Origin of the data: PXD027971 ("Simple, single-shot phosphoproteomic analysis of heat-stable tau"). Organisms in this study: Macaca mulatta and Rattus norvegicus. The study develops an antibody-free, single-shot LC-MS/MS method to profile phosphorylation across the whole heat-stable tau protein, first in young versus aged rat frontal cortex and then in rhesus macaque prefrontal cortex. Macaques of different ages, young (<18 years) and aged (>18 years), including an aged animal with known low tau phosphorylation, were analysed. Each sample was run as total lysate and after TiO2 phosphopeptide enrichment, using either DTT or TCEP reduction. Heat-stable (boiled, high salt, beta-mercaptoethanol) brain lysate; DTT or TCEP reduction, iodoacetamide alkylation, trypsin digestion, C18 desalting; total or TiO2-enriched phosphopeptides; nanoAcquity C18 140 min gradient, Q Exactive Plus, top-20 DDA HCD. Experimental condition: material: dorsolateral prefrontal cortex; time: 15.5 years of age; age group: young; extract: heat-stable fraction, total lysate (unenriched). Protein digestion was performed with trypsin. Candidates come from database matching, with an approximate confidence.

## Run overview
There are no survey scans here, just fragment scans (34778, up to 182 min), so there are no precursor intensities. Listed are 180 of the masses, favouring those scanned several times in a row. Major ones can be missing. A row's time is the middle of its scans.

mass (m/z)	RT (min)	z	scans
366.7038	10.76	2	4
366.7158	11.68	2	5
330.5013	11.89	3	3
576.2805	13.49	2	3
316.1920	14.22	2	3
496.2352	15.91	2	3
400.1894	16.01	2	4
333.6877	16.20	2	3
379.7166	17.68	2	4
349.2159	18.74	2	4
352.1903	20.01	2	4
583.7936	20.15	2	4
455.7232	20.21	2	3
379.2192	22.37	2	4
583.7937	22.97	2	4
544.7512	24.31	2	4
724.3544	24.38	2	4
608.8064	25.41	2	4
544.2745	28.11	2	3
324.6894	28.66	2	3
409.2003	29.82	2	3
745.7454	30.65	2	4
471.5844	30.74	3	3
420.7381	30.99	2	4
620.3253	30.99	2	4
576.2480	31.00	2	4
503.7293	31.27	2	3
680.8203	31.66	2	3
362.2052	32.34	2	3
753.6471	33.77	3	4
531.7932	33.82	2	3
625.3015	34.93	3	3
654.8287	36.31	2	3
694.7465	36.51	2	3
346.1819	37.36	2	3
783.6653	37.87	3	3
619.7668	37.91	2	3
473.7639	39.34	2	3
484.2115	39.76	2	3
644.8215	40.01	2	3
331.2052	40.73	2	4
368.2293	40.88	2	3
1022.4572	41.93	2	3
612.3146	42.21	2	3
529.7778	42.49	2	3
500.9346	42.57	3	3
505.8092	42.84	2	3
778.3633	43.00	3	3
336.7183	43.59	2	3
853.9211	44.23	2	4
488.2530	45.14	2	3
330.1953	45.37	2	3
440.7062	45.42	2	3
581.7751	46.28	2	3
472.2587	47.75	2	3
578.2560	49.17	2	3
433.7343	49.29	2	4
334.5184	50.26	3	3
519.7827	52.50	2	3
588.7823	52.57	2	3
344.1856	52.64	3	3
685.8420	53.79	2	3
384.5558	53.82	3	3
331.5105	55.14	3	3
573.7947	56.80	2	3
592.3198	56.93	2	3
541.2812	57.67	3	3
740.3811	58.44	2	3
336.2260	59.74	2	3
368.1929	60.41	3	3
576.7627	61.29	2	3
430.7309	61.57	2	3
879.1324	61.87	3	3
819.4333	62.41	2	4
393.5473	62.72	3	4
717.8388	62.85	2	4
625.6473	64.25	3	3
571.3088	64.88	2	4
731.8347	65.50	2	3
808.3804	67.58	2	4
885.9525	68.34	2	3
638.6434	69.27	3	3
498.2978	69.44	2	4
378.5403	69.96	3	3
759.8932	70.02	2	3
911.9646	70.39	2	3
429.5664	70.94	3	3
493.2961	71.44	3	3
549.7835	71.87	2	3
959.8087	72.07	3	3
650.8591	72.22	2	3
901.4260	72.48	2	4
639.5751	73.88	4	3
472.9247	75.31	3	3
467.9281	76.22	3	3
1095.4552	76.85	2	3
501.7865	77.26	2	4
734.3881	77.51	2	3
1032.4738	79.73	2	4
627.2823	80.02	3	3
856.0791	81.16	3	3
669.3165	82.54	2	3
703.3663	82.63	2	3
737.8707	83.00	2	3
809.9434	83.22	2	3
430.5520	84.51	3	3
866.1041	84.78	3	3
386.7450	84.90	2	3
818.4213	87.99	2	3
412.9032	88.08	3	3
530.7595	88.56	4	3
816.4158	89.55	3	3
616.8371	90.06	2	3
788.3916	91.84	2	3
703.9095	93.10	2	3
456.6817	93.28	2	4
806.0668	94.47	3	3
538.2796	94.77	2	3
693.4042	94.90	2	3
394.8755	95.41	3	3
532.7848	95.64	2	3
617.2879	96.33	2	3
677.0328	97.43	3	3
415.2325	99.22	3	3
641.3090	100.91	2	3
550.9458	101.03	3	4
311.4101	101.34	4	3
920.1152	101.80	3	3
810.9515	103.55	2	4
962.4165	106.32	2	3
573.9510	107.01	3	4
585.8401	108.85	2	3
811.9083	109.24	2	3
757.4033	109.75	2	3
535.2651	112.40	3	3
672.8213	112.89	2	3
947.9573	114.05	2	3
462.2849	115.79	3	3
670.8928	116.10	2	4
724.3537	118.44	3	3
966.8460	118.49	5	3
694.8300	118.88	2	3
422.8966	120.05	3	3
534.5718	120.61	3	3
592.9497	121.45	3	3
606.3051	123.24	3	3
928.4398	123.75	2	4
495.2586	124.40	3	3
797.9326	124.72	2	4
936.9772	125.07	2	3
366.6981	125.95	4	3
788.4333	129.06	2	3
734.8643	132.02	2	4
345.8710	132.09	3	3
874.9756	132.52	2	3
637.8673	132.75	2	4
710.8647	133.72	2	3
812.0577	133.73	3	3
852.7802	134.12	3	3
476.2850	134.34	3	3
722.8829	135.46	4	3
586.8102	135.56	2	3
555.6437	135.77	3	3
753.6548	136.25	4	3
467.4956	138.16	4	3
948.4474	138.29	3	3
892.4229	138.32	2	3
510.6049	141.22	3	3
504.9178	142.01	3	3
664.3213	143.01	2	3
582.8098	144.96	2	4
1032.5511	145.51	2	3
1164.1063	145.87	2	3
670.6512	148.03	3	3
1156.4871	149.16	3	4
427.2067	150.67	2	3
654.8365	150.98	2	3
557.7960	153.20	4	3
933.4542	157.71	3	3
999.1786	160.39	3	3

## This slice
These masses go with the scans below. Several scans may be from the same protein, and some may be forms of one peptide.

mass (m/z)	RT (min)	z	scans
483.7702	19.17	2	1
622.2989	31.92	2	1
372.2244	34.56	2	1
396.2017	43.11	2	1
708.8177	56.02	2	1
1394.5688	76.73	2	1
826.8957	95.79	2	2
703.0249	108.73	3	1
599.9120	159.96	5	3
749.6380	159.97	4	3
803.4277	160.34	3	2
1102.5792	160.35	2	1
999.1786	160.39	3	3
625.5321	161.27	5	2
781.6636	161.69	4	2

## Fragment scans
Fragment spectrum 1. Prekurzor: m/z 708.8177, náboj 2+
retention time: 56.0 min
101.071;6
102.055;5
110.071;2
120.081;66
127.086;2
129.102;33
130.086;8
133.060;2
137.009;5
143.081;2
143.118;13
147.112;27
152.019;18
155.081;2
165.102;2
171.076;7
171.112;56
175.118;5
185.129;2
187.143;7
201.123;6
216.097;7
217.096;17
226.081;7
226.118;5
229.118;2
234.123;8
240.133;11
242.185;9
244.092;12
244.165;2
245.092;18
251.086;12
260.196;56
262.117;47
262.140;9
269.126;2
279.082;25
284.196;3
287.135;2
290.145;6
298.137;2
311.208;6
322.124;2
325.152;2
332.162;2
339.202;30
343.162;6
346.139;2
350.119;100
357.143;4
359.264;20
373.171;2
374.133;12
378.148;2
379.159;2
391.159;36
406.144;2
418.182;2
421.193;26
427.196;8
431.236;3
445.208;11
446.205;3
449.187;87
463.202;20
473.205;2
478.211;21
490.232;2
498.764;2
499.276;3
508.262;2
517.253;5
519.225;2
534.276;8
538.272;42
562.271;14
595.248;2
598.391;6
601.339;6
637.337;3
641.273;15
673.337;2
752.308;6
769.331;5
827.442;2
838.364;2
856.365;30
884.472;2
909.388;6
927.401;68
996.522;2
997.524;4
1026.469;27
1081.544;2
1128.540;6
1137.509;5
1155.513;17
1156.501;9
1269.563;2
Explained peaks: imm. Q at 101.071; imm. E at 102.055; imm. F at 120.081; y1-H2O+ at 129.102; y1-NH3+ at 130.086; y1+ at 147.112; a2+ at 234.123; b2-NH3+ at 245.092; b2+ at 262.117; y2+ at 262.140; internal-ASQ at 287.135; internal-NEV-H2O at 325.152; internal-NEV at 343.162; y3-H2O+ at 373.171; b3-NH3+ at 374.133; internal-SQY at 379.159; b3+ at 391.159; b4-NH3+ at 473.205; y4+ at 478.211; b4+ at 490.232; y5+ at 641.273; y6-NH3+ at 752.308; y6+ at 769.331; y7-H2O+ at 838.364; y7+ at 856.365; y8-H2O+ at 909.388; y8+ at 927.401; y10-H2O+ at 1137.509; y11+ at 1269.563
Match: FNEVASQYSEDK, almost certain, 99%

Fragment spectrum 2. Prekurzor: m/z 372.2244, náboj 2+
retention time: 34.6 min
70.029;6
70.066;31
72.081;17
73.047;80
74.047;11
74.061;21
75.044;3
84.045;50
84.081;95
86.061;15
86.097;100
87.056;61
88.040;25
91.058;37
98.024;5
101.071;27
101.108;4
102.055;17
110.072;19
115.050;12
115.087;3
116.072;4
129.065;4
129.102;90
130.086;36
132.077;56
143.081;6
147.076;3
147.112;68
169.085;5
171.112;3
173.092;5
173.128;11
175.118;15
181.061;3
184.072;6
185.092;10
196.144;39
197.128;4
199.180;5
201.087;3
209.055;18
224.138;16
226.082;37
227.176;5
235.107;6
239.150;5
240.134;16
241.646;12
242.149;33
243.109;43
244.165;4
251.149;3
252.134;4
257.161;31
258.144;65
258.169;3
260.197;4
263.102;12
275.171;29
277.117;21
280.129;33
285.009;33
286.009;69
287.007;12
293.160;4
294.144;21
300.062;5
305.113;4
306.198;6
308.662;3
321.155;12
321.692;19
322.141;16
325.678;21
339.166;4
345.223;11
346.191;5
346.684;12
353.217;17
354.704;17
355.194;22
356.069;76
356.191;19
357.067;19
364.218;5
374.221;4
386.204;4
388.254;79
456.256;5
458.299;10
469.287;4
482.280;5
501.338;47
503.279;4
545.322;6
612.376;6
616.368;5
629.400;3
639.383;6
Explained peaks: imm. Q-NH3 at 84.045; imm. K-NH3 at 84.081; imm. L/I at 86.097; a1+ at 87.056; imm. Q at 101.071; imm. K at 101.108; y1-H2O+ at 129.102; y1-NH3+ at 130.086; y1+ at 147.112; b2-NH3+ at 226.082; internal-IGA at 242.149; b2+ at 243.109; y2+ at 260.197; b3-NH3+ at 339.166; b3+ at 356.191; y4+ at 388.254; y5+ at 501.338; y6-NH3+ at 612.376; y6+ at 629.400
Match: NQIGAIK, highly likely, 95%

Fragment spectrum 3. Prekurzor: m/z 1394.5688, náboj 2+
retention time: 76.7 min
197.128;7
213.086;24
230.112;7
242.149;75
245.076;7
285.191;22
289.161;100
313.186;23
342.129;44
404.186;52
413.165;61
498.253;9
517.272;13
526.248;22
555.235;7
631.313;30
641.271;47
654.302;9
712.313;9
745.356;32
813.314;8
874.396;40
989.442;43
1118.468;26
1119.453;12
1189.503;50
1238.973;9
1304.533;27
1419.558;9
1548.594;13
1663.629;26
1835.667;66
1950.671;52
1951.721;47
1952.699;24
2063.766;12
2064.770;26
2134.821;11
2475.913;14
Explained peaks: internal-PD at 213.086; b3+ at 242.149; internal-DE at 245.076; a4+ at 285.191; y2+ at 289.161; b4+ at 313.186; internal-PDE at 342.129; y3+ at 404.186; internal-APDE at 413.165; y4+ at 517.272; internal-PDEAL at 526.248; y5+ at 631.313; internal-PDEALD at 641.271; b7+ at 654.302; y6+ at 745.356; y7+ at 874.396; y9+ at 1118.468; y10+ at 1189.503; y11+ at 1304.533; y12+ at 1419.558; y13+ at 1548.594; y14+ at 1663.629; y16+ at 1835.667; y18+ at 2063.766; y18+ M+1 at 2064.770; y19+ at 2134.821; y22+ at 2475.913
Match: VAAAPDEALDGDDEDDAEDENNIDNR, almost certain, 99%

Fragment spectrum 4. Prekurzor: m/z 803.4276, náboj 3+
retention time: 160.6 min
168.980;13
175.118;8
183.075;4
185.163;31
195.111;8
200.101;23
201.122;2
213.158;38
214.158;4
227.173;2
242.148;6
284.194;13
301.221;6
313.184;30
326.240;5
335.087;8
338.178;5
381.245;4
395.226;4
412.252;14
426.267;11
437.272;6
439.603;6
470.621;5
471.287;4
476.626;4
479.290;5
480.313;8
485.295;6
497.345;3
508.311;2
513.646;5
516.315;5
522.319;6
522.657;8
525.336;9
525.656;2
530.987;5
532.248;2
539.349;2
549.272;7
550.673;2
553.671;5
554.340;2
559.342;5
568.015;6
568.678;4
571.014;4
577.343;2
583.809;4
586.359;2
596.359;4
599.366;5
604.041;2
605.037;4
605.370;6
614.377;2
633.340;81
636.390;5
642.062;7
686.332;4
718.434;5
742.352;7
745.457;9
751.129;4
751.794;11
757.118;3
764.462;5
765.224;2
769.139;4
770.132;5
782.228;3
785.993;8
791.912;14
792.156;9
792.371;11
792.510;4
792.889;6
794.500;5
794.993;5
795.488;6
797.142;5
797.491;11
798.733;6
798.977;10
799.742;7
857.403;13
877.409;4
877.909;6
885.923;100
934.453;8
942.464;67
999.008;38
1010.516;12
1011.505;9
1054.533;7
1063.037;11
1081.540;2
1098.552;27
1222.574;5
Explained peaks: none made
Match: not identified

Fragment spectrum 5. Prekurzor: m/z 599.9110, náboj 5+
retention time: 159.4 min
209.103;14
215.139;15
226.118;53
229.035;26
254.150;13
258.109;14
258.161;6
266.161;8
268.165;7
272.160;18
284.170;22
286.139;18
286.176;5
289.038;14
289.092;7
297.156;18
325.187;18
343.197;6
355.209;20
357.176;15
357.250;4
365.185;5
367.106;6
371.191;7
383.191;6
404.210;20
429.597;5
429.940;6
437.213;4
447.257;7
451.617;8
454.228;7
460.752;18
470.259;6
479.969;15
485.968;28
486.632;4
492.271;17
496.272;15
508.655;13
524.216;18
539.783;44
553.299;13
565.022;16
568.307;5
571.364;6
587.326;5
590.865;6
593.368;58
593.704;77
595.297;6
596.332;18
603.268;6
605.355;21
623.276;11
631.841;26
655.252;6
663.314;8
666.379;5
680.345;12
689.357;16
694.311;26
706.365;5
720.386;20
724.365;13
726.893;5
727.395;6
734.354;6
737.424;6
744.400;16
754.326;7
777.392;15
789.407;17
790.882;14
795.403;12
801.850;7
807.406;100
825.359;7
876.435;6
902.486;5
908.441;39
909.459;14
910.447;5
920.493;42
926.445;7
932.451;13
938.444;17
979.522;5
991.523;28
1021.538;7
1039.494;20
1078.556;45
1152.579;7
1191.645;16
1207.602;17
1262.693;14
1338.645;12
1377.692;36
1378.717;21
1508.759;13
Explained peaks: internal-HA at 209.103; internal-LT at 215.139; internal-PQ at 226.118; internal-ALS-H2O at 254.150; internal-ADA at 258.109; y2-H2O+ at 266.161; internal-ALT-H2O at 268.165; internal-ALS at 272.160; y2+ at 284.170; b3+ at 286.139; internal-ALT at 286.176; internal-PQA at 297.156; internal-ALSA at 343.197; y3+ at 355.209; b4+ at 357.176; internal-ADAL at 371.191; y7++ at 404.210; internal-DLHA at 437.213; y8++ at 460.752; b5+ at 470.259; y4+ at 492.271; y9++ at 496.272; y10++ at 539.783; b6-H2O+ at 553.299; internal-PQALSA at 568.307; y11-H2O++ at 587.326; y11++ at 596.332; y5+ at 605.355; b13++ at 631.841; b7-H2O+ at 666.379; b14-H2O++ at 680.345; b14++ at 689.357; y6+ at 720.386; b8-H2O+ at 737.424; y14++ at 744.400; y7-H2O+ at 789.407; y7+ at 807.406; y8-H2O+ at 902.486; y8+ at 920.493; y9+ at 991.523; y10+ at 1078.556; y11+ at 1191.645; b13+ at 1262.693; b14+ at 1377.692; b15+ at 1508.759
Match: VADALTLAVGHVDDMPQALSALSDLHAHK, almost certain, 99%

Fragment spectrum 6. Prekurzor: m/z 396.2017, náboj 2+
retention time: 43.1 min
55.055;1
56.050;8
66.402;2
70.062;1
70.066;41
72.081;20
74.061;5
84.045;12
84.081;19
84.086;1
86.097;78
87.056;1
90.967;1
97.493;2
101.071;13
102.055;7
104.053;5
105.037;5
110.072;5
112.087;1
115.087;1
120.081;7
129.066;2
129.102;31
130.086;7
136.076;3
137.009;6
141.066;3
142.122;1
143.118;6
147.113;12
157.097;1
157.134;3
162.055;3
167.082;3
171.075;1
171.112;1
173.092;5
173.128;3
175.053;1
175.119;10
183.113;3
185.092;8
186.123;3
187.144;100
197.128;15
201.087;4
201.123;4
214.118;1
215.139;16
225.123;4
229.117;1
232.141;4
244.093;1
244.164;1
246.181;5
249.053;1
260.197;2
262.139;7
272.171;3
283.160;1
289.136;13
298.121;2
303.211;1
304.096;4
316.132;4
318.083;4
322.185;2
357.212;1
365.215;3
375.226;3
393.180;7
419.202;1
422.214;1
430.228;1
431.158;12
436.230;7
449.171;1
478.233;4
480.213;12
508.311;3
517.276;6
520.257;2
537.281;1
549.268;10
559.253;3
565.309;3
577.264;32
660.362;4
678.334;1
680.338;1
Explained peaks: imm. P at 70.066; a1+ at 74.061; imm. K-NH3 at 84.081; imm. L/I at 86.097; imm. M at 104.053; y1-H2O+ at 129.102; y1-NH3+ at 130.086; y1+ at 147.113; internal-PS-CO at 157.097; internal-PS-H2O at 167.082; internal-PS at 185.092; a2+ at 187.144; b2-H2O+ at 197.128; b2+ at 215.139; y2+ at 262.139; y5++ at 289.136; internal-PSM-H2O at 298.121; internal-PSM at 316.132; y3+ at 393.180; internal-PSMD at 431.158; y4+ at 480.213; y5-H2O+ at 559.253; y5+ at 577.264
Match: TLPSMDK, almost certain, 98%

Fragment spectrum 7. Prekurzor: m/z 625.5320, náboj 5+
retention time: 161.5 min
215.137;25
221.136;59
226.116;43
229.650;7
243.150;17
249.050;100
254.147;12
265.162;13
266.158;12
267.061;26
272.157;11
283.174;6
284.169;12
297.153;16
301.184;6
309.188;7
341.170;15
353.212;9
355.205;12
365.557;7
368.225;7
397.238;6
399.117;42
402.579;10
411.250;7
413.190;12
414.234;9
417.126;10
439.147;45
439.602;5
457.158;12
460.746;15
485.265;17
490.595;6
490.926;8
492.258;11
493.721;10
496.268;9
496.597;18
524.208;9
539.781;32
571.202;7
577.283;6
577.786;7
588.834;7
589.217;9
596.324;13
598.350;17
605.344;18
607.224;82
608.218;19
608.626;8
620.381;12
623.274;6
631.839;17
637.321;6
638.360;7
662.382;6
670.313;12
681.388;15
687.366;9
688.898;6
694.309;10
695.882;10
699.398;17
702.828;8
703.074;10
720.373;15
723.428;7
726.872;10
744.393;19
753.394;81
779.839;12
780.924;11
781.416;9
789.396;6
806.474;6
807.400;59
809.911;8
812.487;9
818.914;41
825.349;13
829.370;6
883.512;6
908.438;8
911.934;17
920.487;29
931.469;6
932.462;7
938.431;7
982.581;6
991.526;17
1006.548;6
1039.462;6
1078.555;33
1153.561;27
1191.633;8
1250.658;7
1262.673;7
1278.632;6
Against scan 5, the neutral mass is about 128.11 Da heavier. The peaks in common include that scan's y8++, y9+, y9++, y10+, y10++, y11+, y11++ and y14++. Moved by the same mass, divided by the ion's charge: that scan's b3+ to 414.234 (b4+ here), b5+ to 598.350 (b6+ here), b13++ to 695.882 (b14++ here), b14++ to 753.394 (b15++ here).
Explained peaks: internal-ALS-H2O at 254.147; y2-H2O+ at 266.158; internal-ALS at 272.157; y2+ at 284.169; internal-PQA at 297.153; y3+ at 355.205; b4+ at 414.234; y8++ at 460.746; b5+ at 485.265; y4+ at 492.258; y9++ at 496.268; y14+++ at 496.597; y10++ at 539.781; b12++ at 588.834; y11++ at 596.324; b6+ at 598.350; y5+ at 605.344; y12++ at 631.839; b13++ at 638.360; b7-H2O+ at 681.388; b14-NH3++ at 687.366; b14++ at 695.882; b7+ at 699.398; y6+ at 720.373; y14++ at 744.393; b15++ at 753.394; y7-H2O+ at 789.396; y7+ at 807.400; y15++ at 809.911; b8+ at 812.487; b16++ at 818.914; b9+ at 883.512; y8+ at 920.487; b18++ at 931.469; b10+ at 982.581; y9+ at 991.526; y10+ at 1078.555; y11+ at 1191.633; y12+ at 1262.673
Match: KVADALTLAVGHVDDMPQALSALSDLHAHK, almost certain, 99%

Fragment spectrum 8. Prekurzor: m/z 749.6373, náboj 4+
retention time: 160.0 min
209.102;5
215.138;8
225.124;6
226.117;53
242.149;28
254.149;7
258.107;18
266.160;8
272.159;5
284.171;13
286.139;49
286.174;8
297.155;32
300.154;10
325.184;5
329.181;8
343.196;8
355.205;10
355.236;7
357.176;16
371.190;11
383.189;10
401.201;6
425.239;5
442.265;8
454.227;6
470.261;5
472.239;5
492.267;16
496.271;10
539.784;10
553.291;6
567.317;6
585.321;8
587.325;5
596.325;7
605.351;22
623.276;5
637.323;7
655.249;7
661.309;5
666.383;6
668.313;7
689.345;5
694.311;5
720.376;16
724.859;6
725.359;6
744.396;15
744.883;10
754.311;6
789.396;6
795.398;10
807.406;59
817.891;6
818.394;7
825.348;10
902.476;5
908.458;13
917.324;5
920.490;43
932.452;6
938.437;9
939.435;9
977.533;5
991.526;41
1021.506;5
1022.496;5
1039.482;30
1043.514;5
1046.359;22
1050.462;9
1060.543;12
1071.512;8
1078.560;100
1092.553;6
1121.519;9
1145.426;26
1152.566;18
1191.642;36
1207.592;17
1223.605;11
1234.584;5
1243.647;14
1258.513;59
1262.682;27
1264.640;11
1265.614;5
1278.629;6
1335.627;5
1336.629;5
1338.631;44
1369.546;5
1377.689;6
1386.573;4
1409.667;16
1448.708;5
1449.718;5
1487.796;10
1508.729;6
The same neutral mass as scan 5, in a different charge state. Shared peaks include scan 5's y8+, y9+, y9++, y10+, y10++, y11+, y11++ and y14++.
Explained peaks: internal-HA at 209.102; internal-LT at 215.138; internal-PQ at 226.117; internal-ALS-H2O at 254.149; internal-ADA at 258.107; y2-H2O+ at 266.160; internal-ALS at 272.159; y2+ at 284.171; b3+ at 286.139; internal-ALT at 286.174; internal-PQA at 297.155; internal-DAL at 300.154; a4+ at 329.181; internal-ALSA at 343.196; y3+ at 355.205; b4+ at 357.176; internal-ADAL at 371.190; internal-DALT at 401.201; a5+ at 442.265; b5+ at 470.261; y4+ at 492.267; y9++ at 496.271; y10++ at 539.784; b6-H2O+ at 553.291; y11-H2O++ at 587.325; y11++ at 596.325; y5+ at 605.351; b7-H2O+ at 666.383; b14++ at 689.345; y6+ at 720.376; y14++ at 744.396; y7-H2O+ at 789.396; y7+ at 807.406; y8-H2O+ at 902.476; y8+ at 920.490; y9+ at 991.526; y10-H2O+ at 1060.543; y20++ at 1071.512; y10+ at 1078.560; y11+ at 1191.642; b25-H2O++ at 1243.647; b13+ at 1262.682; b14+ at 1377.689; y28++ at 1448.708; y14+ at 1487.796; b15+ at 1508.729
Match: VADALTLAVGHVDDMPQALSALSDLHAHK, almost certain, 99%

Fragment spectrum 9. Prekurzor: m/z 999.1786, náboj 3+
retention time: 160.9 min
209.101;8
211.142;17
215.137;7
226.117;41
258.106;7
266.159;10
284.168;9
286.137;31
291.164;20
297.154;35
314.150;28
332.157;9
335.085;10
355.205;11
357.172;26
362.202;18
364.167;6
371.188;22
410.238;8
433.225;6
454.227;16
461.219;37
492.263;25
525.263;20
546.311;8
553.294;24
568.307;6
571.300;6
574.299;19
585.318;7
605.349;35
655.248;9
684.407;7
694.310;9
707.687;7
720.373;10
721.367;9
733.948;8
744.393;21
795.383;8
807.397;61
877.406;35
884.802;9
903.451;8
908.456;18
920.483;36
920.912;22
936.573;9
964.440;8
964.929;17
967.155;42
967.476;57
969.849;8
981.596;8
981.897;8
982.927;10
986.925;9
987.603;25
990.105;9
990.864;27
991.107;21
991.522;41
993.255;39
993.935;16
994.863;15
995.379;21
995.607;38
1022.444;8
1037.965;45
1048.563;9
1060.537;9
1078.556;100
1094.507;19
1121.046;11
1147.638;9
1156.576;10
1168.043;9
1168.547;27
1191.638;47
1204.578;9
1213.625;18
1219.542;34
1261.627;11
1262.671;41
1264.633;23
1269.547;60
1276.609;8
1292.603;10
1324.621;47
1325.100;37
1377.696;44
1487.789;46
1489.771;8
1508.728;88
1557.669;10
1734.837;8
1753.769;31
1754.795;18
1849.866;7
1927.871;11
Same neutral mass as scan 5, at another charge, but 2 min later. The peaks in common include scan 5's y5+, y6+, y7+, y8+, y9+, y10+, y11+ and y14++.
Explained peaks: internal-ADA at 258.106; y2-H2O+ at 266.159; y2+ at 284.168; b3+ at 286.137; internal-PQA at 297.154; y3+ at 355.205; b4+ at 357.172; internal-ADAL at 371.188; internal-PQAL at 410.238; y4+ at 492.263; b6-H2O+ at 553.294; internal-PQALSA at 568.307; b6+ at 571.300; y5+ at 605.349; y6+ at 720.373; y14++ at 744.393; y7+ at 807.397; y8-NH3+ at 903.451; y8+ at 920.483; y9+ at 991.522; b11+ at 1048.563; y10-H2O+ at 1060.537; y10+ at 1078.556; y21++ at 1121.046; b12+ at 1147.638; y22++ at 1156.576; y11+ at 1191.638; y23-NH3++ at 1204.578; b13+ at 1262.671; b14+ at 1377.696; y14+ at 1487.789; b15+ at 1508.728
Match: VADALTLAVGHVDDMPQALSALSDLHAHK, almost certain, 99%

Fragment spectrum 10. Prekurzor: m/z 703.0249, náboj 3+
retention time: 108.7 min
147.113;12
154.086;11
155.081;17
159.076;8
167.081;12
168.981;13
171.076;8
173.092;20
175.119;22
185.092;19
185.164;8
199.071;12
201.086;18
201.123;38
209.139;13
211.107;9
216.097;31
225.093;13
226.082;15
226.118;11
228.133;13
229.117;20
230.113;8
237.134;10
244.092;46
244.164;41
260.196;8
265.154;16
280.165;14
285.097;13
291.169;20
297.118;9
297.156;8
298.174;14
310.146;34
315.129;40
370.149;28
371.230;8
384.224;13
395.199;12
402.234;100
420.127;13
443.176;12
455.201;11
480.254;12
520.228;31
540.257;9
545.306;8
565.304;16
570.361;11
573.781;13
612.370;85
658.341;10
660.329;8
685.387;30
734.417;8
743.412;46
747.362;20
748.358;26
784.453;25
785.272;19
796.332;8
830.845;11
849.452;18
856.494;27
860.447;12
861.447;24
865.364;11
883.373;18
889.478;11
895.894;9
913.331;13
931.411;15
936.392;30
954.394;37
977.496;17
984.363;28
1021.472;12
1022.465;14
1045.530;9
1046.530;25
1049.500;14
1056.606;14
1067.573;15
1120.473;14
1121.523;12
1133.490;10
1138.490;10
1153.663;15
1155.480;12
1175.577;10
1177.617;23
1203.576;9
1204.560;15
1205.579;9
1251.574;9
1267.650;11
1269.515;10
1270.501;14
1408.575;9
Explained peaks: y1+ at 147.113; b2+ at 159.076; y6-NH3++ at 298.174; y4-H2O+ at 384.224; y4+ at 402.234; y6+ at 612.370; y7+ at 743.412; b15++ at 748.358; b8+ at 796.332; y8+ at 856.494; b9-H2O+ at 865.364; b9+ at 883.373; b10-H2O+ at 936.392; b10+ at 954.394; y10+ at 1056.606; b12-H2O+ at 1120.473; b12+ at 1138.490; y11+ at 1153.663; b13+ at 1251.574
Match: ASNSQHGNSAPSLLMPLPGTK, almost certain, 99%

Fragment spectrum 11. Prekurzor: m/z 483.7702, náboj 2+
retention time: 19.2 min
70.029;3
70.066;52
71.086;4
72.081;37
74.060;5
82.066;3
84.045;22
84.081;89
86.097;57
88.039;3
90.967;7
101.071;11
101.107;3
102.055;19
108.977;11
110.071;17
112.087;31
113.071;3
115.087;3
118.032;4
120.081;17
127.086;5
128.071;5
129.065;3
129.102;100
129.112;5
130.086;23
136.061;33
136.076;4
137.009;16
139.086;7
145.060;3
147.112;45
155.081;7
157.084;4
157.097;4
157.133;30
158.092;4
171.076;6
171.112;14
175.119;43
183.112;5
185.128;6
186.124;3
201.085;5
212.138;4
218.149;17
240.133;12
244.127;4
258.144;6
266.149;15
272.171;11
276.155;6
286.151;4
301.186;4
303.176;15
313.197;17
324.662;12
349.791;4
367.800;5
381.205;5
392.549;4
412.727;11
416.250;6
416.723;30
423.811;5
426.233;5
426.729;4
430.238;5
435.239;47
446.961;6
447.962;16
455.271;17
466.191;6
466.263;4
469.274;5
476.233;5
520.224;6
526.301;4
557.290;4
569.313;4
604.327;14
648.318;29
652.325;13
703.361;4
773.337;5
Explained peaks: none made
Match: no peptide assigned

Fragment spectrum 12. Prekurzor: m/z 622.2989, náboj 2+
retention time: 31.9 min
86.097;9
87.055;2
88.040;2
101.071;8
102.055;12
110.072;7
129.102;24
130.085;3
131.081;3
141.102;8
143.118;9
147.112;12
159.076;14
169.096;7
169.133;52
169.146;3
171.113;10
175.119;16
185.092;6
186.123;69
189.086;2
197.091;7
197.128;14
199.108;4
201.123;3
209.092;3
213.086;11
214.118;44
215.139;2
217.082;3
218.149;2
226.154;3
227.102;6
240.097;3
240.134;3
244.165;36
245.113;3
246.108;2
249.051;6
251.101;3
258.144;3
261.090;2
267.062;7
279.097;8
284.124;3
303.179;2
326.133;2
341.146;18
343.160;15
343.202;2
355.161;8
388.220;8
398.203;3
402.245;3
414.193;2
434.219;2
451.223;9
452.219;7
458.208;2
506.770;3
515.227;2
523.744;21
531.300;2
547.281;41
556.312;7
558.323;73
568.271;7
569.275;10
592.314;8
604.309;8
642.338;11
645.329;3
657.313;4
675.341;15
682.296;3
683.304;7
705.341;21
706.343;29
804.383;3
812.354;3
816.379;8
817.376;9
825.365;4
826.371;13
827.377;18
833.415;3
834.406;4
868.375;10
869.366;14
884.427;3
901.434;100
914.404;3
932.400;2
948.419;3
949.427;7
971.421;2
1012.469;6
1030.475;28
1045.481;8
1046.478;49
Explained peaks: a1+ at 87.055; imm. Q at 101.071; imm. E at 102.055; y1+ at 175.119; a2+ at 186.123; b2-NH3+ at 197.091; b2+ at 214.118; b3-NH3+ at 326.133; b3+ at 343.160; internal-PEQ at 355.161; y8++ at 451.223; y5+ at 547.281; y6+ at 675.341; y7+ at 804.383; y8+ at 901.434; y9-H2O+ at 1012.469; y9+ at 1030.475
Match: NVEPEQPSTSR, almost certain, 99%

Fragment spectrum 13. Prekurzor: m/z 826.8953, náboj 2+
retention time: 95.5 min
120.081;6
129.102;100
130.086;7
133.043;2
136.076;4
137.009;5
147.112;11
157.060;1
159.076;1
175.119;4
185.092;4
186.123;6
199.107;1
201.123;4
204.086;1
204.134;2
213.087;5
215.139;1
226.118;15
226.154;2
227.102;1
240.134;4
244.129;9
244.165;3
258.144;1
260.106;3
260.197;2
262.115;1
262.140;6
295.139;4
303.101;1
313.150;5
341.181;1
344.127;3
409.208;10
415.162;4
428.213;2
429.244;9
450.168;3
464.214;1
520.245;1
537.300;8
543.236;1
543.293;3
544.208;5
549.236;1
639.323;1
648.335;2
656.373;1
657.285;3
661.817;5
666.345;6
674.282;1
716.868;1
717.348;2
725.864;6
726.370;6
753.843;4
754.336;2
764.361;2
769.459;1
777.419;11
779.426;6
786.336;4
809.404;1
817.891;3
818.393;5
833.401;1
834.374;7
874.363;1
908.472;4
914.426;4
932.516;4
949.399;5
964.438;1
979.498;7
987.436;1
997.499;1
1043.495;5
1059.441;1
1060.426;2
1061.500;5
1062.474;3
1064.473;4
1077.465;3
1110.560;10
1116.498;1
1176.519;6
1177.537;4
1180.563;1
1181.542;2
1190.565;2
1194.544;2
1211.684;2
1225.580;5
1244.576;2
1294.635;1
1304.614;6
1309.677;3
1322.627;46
Explained peaks: imm. F at 120.081; y1-H2O+ at 129.102; y1-NH3+ at 130.086; y1+ at 147.112; y2-H2O+ at 244.129; y2+ at 262.140; b3-H2O+ at 313.150; internal-DKP at 341.181; internal-PDM at 344.127; y3+ at 409.208; internal-PDMA at 415.162; b4+ at 428.213; y4+ at 537.300; b5+ at 543.236; internal-PDMAE at 544.208; y5-H2O+ at 648.335; internal-PDMAEI at 657.285; y11++ at 661.817; y5+ at 666.345; b6+ at 674.282; y12-H2O++ at 716.868; y12-NH3++ at 717.348; y12++ at 725.864; y12++ M+1 at 726.370; b13++ at 753.843; y6+ at 779.426; precursor-H2O++ at 817.891; precursor-NH3++ at 818.393; b8+ at 874.363; y7+ at 908.472; y8+ at 979.498; b9+ at 987.436; y9+ at 1110.560; b10+ at 1116.498; y10+ at 1225.580; b11+ at 1244.576; y11-H2O+ at 1304.614; y11+ at 1322.627
Match: SDKPDMAEIEKFDK, almost certain, 99%

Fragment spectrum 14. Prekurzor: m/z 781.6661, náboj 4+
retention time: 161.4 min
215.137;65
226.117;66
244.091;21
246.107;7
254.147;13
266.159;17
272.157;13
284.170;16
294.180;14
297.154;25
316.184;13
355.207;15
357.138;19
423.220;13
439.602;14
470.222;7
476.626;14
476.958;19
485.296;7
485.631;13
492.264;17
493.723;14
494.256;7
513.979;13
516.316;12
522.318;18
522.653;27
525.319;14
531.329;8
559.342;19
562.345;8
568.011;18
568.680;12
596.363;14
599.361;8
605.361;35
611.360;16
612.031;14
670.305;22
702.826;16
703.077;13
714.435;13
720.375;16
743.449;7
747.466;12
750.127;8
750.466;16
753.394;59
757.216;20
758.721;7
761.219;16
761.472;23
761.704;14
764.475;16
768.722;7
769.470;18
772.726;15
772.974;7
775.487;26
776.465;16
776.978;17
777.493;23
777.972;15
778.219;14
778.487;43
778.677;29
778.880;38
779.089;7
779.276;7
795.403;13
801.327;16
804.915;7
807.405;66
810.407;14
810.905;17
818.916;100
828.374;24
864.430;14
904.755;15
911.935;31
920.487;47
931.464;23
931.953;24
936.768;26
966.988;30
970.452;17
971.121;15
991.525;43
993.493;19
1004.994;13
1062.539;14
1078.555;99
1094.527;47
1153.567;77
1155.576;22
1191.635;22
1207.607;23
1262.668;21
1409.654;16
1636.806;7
The same neutral mass as scan 7, at another charge and at about the same time. Recurring here: that scan's y4+, y6+, y7+, y8+, y9+, y10+, y11+ and y12+.
Explained peaks: internal-ALS-H2O at 254.147; y2-H2O+ at 266.159; internal-ALS at 272.157; y2+ at 284.170; internal-PQA at 297.154; y3+ at 355.207; y4+ at 492.264; y6+ at 720.375; b15++ at 753.394; y7+ at 807.405; b16-NH3++ at 810.407; b16-NH3++ M+1 at 810.905; b16++ at 818.916; y8+ at 920.487; b18++ at 931.464; b19++ at 966.988; y9+ at 991.525; y10+ at 1078.555; y11+ at 1191.635; y12+ at 1262.668
Match: KVADALTLAVGHVDDMPQALSALSDLHAHK, highly likely, 90%

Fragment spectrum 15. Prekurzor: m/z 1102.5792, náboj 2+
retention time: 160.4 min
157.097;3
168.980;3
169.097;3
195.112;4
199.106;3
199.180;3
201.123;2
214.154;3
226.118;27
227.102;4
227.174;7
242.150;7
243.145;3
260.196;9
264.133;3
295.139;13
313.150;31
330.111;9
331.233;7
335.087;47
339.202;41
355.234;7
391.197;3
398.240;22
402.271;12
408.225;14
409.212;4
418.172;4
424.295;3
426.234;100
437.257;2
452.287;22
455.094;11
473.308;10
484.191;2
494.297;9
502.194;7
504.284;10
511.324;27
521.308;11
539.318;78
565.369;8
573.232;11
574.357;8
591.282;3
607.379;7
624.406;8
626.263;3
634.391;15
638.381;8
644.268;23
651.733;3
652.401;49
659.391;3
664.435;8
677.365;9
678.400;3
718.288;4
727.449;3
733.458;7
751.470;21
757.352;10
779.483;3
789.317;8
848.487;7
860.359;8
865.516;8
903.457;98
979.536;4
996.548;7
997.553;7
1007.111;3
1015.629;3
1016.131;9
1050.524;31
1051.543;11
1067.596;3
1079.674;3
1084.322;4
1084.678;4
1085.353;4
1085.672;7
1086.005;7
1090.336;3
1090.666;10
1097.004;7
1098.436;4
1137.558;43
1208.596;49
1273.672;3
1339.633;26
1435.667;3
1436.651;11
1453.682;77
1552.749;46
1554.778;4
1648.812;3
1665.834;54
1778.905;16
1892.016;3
Explained peaks: a2+ at 157.097; internal-PE-CO at 199.106; internal-LI-CO at 199.180; internal-QL-CO at 214.154; internal-PQ at 226.118; internal-PE at 227.102; internal-LI at 227.174; internal-QL at 242.150; y2+ at 260.196; b3-H2O+ at 295.139; b3+ at 313.150; internal-PEC at 330.111; y3+ at 331.233; internal-PQL at 339.202; internal-QLI at 355.234; a4+ at 398.240; y4+ at 402.271; b4-H2O+ at 408.225; b4-NH3+ at 409.212; b4+ at 426.234; internal-PQLI at 452.287; y5+ at 473.308; internal-PECTA at 502.194; a5+ at 511.324; b5-H2O+ at 521.308; b5+ at 539.318; internal-PQLIL at 565.369; internal-PECTAA at 573.232; y6+ at 574.357; a6+ at 624.406; b6-H2O+ at 634.391; b6+ at 652.401; internal-PQLILV at 664.435; y7+ at 677.365; b7-H2O+ at 733.458; b7+ at 751.470; b8-NH3+ at 848.487; b8+ at 865.516; y9+ at 903.457; b9-NH3+ at 979.536; b9+ at 996.548; b9+ M+1 at 997.553; y10+ at 1050.524; b10+ at 1067.596; y11+ at 1137.558; y12+ at 1208.596; y13+ at 1339.633; y14-H2O+ at 1435.667; y14-NH3+ at 1436.651; y14+ at 1453.682; y15+ at 1552.749; y16-NH3+ at 1648.812; y16+ at 1665.834; y17+ at 1778.905; y18+ at 1892.016
Match: SPQLILVNMASFPECTAAAIK, almost certain, 99%

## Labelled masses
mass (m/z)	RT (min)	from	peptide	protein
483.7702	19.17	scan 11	unassigned	-
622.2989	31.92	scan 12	NVEPEQPSTSR	AVEN
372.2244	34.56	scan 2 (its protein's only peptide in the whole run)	NQIGAIK	RNA-directed DNA polymerase (A0A5F8ABJ0) (rests on one peptide)
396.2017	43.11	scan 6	TLPSMDK	SYNRG
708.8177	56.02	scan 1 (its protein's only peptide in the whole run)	FNEVASQYSEDK	PIN4 (rests on one peptide)
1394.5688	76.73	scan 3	VAAAPDEALDGDDEDDAEDENNIDNR	GON7
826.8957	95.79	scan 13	SDKPDMAEIEKFDK	Tmsb4x
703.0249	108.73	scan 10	ASNSQHGNSAPSLLMPLPGTK	SYNRG
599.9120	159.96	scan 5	VADALTLAVGHVDDMPQALSALSDLHAHK	a variant or close relative of HBA
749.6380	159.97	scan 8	VADALTLAVGHVDDMPQALSALSDLHAHK	a variant or close relative of HBA
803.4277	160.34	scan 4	unassigned	-
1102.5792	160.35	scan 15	SPQLILVNMASFPECTAAAIK	MRRF
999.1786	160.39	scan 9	VADALTLAVGHVDDMPQALSALSDLHAHK	a variant or close relative of HBA
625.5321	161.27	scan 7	KVADALTLAVGHVDDMPQALSALSDLHAHK	a variant or close relative of HBA
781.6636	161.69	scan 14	KVADALTLAVGHVDDMPQALSALSDLHAHK	a variant or close relative of HBA

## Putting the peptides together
- Scans 5, 7, 8, 9 and 14: 2 peptides of Hemoglobin subunit alpha (HBA, P63108) or of its close relatives.
- Scans 6 and 10: 2 peptides of Synergin gamma (SYNRG, H9Z4W9). These scans cover residues 408-435 of its 1236 residues.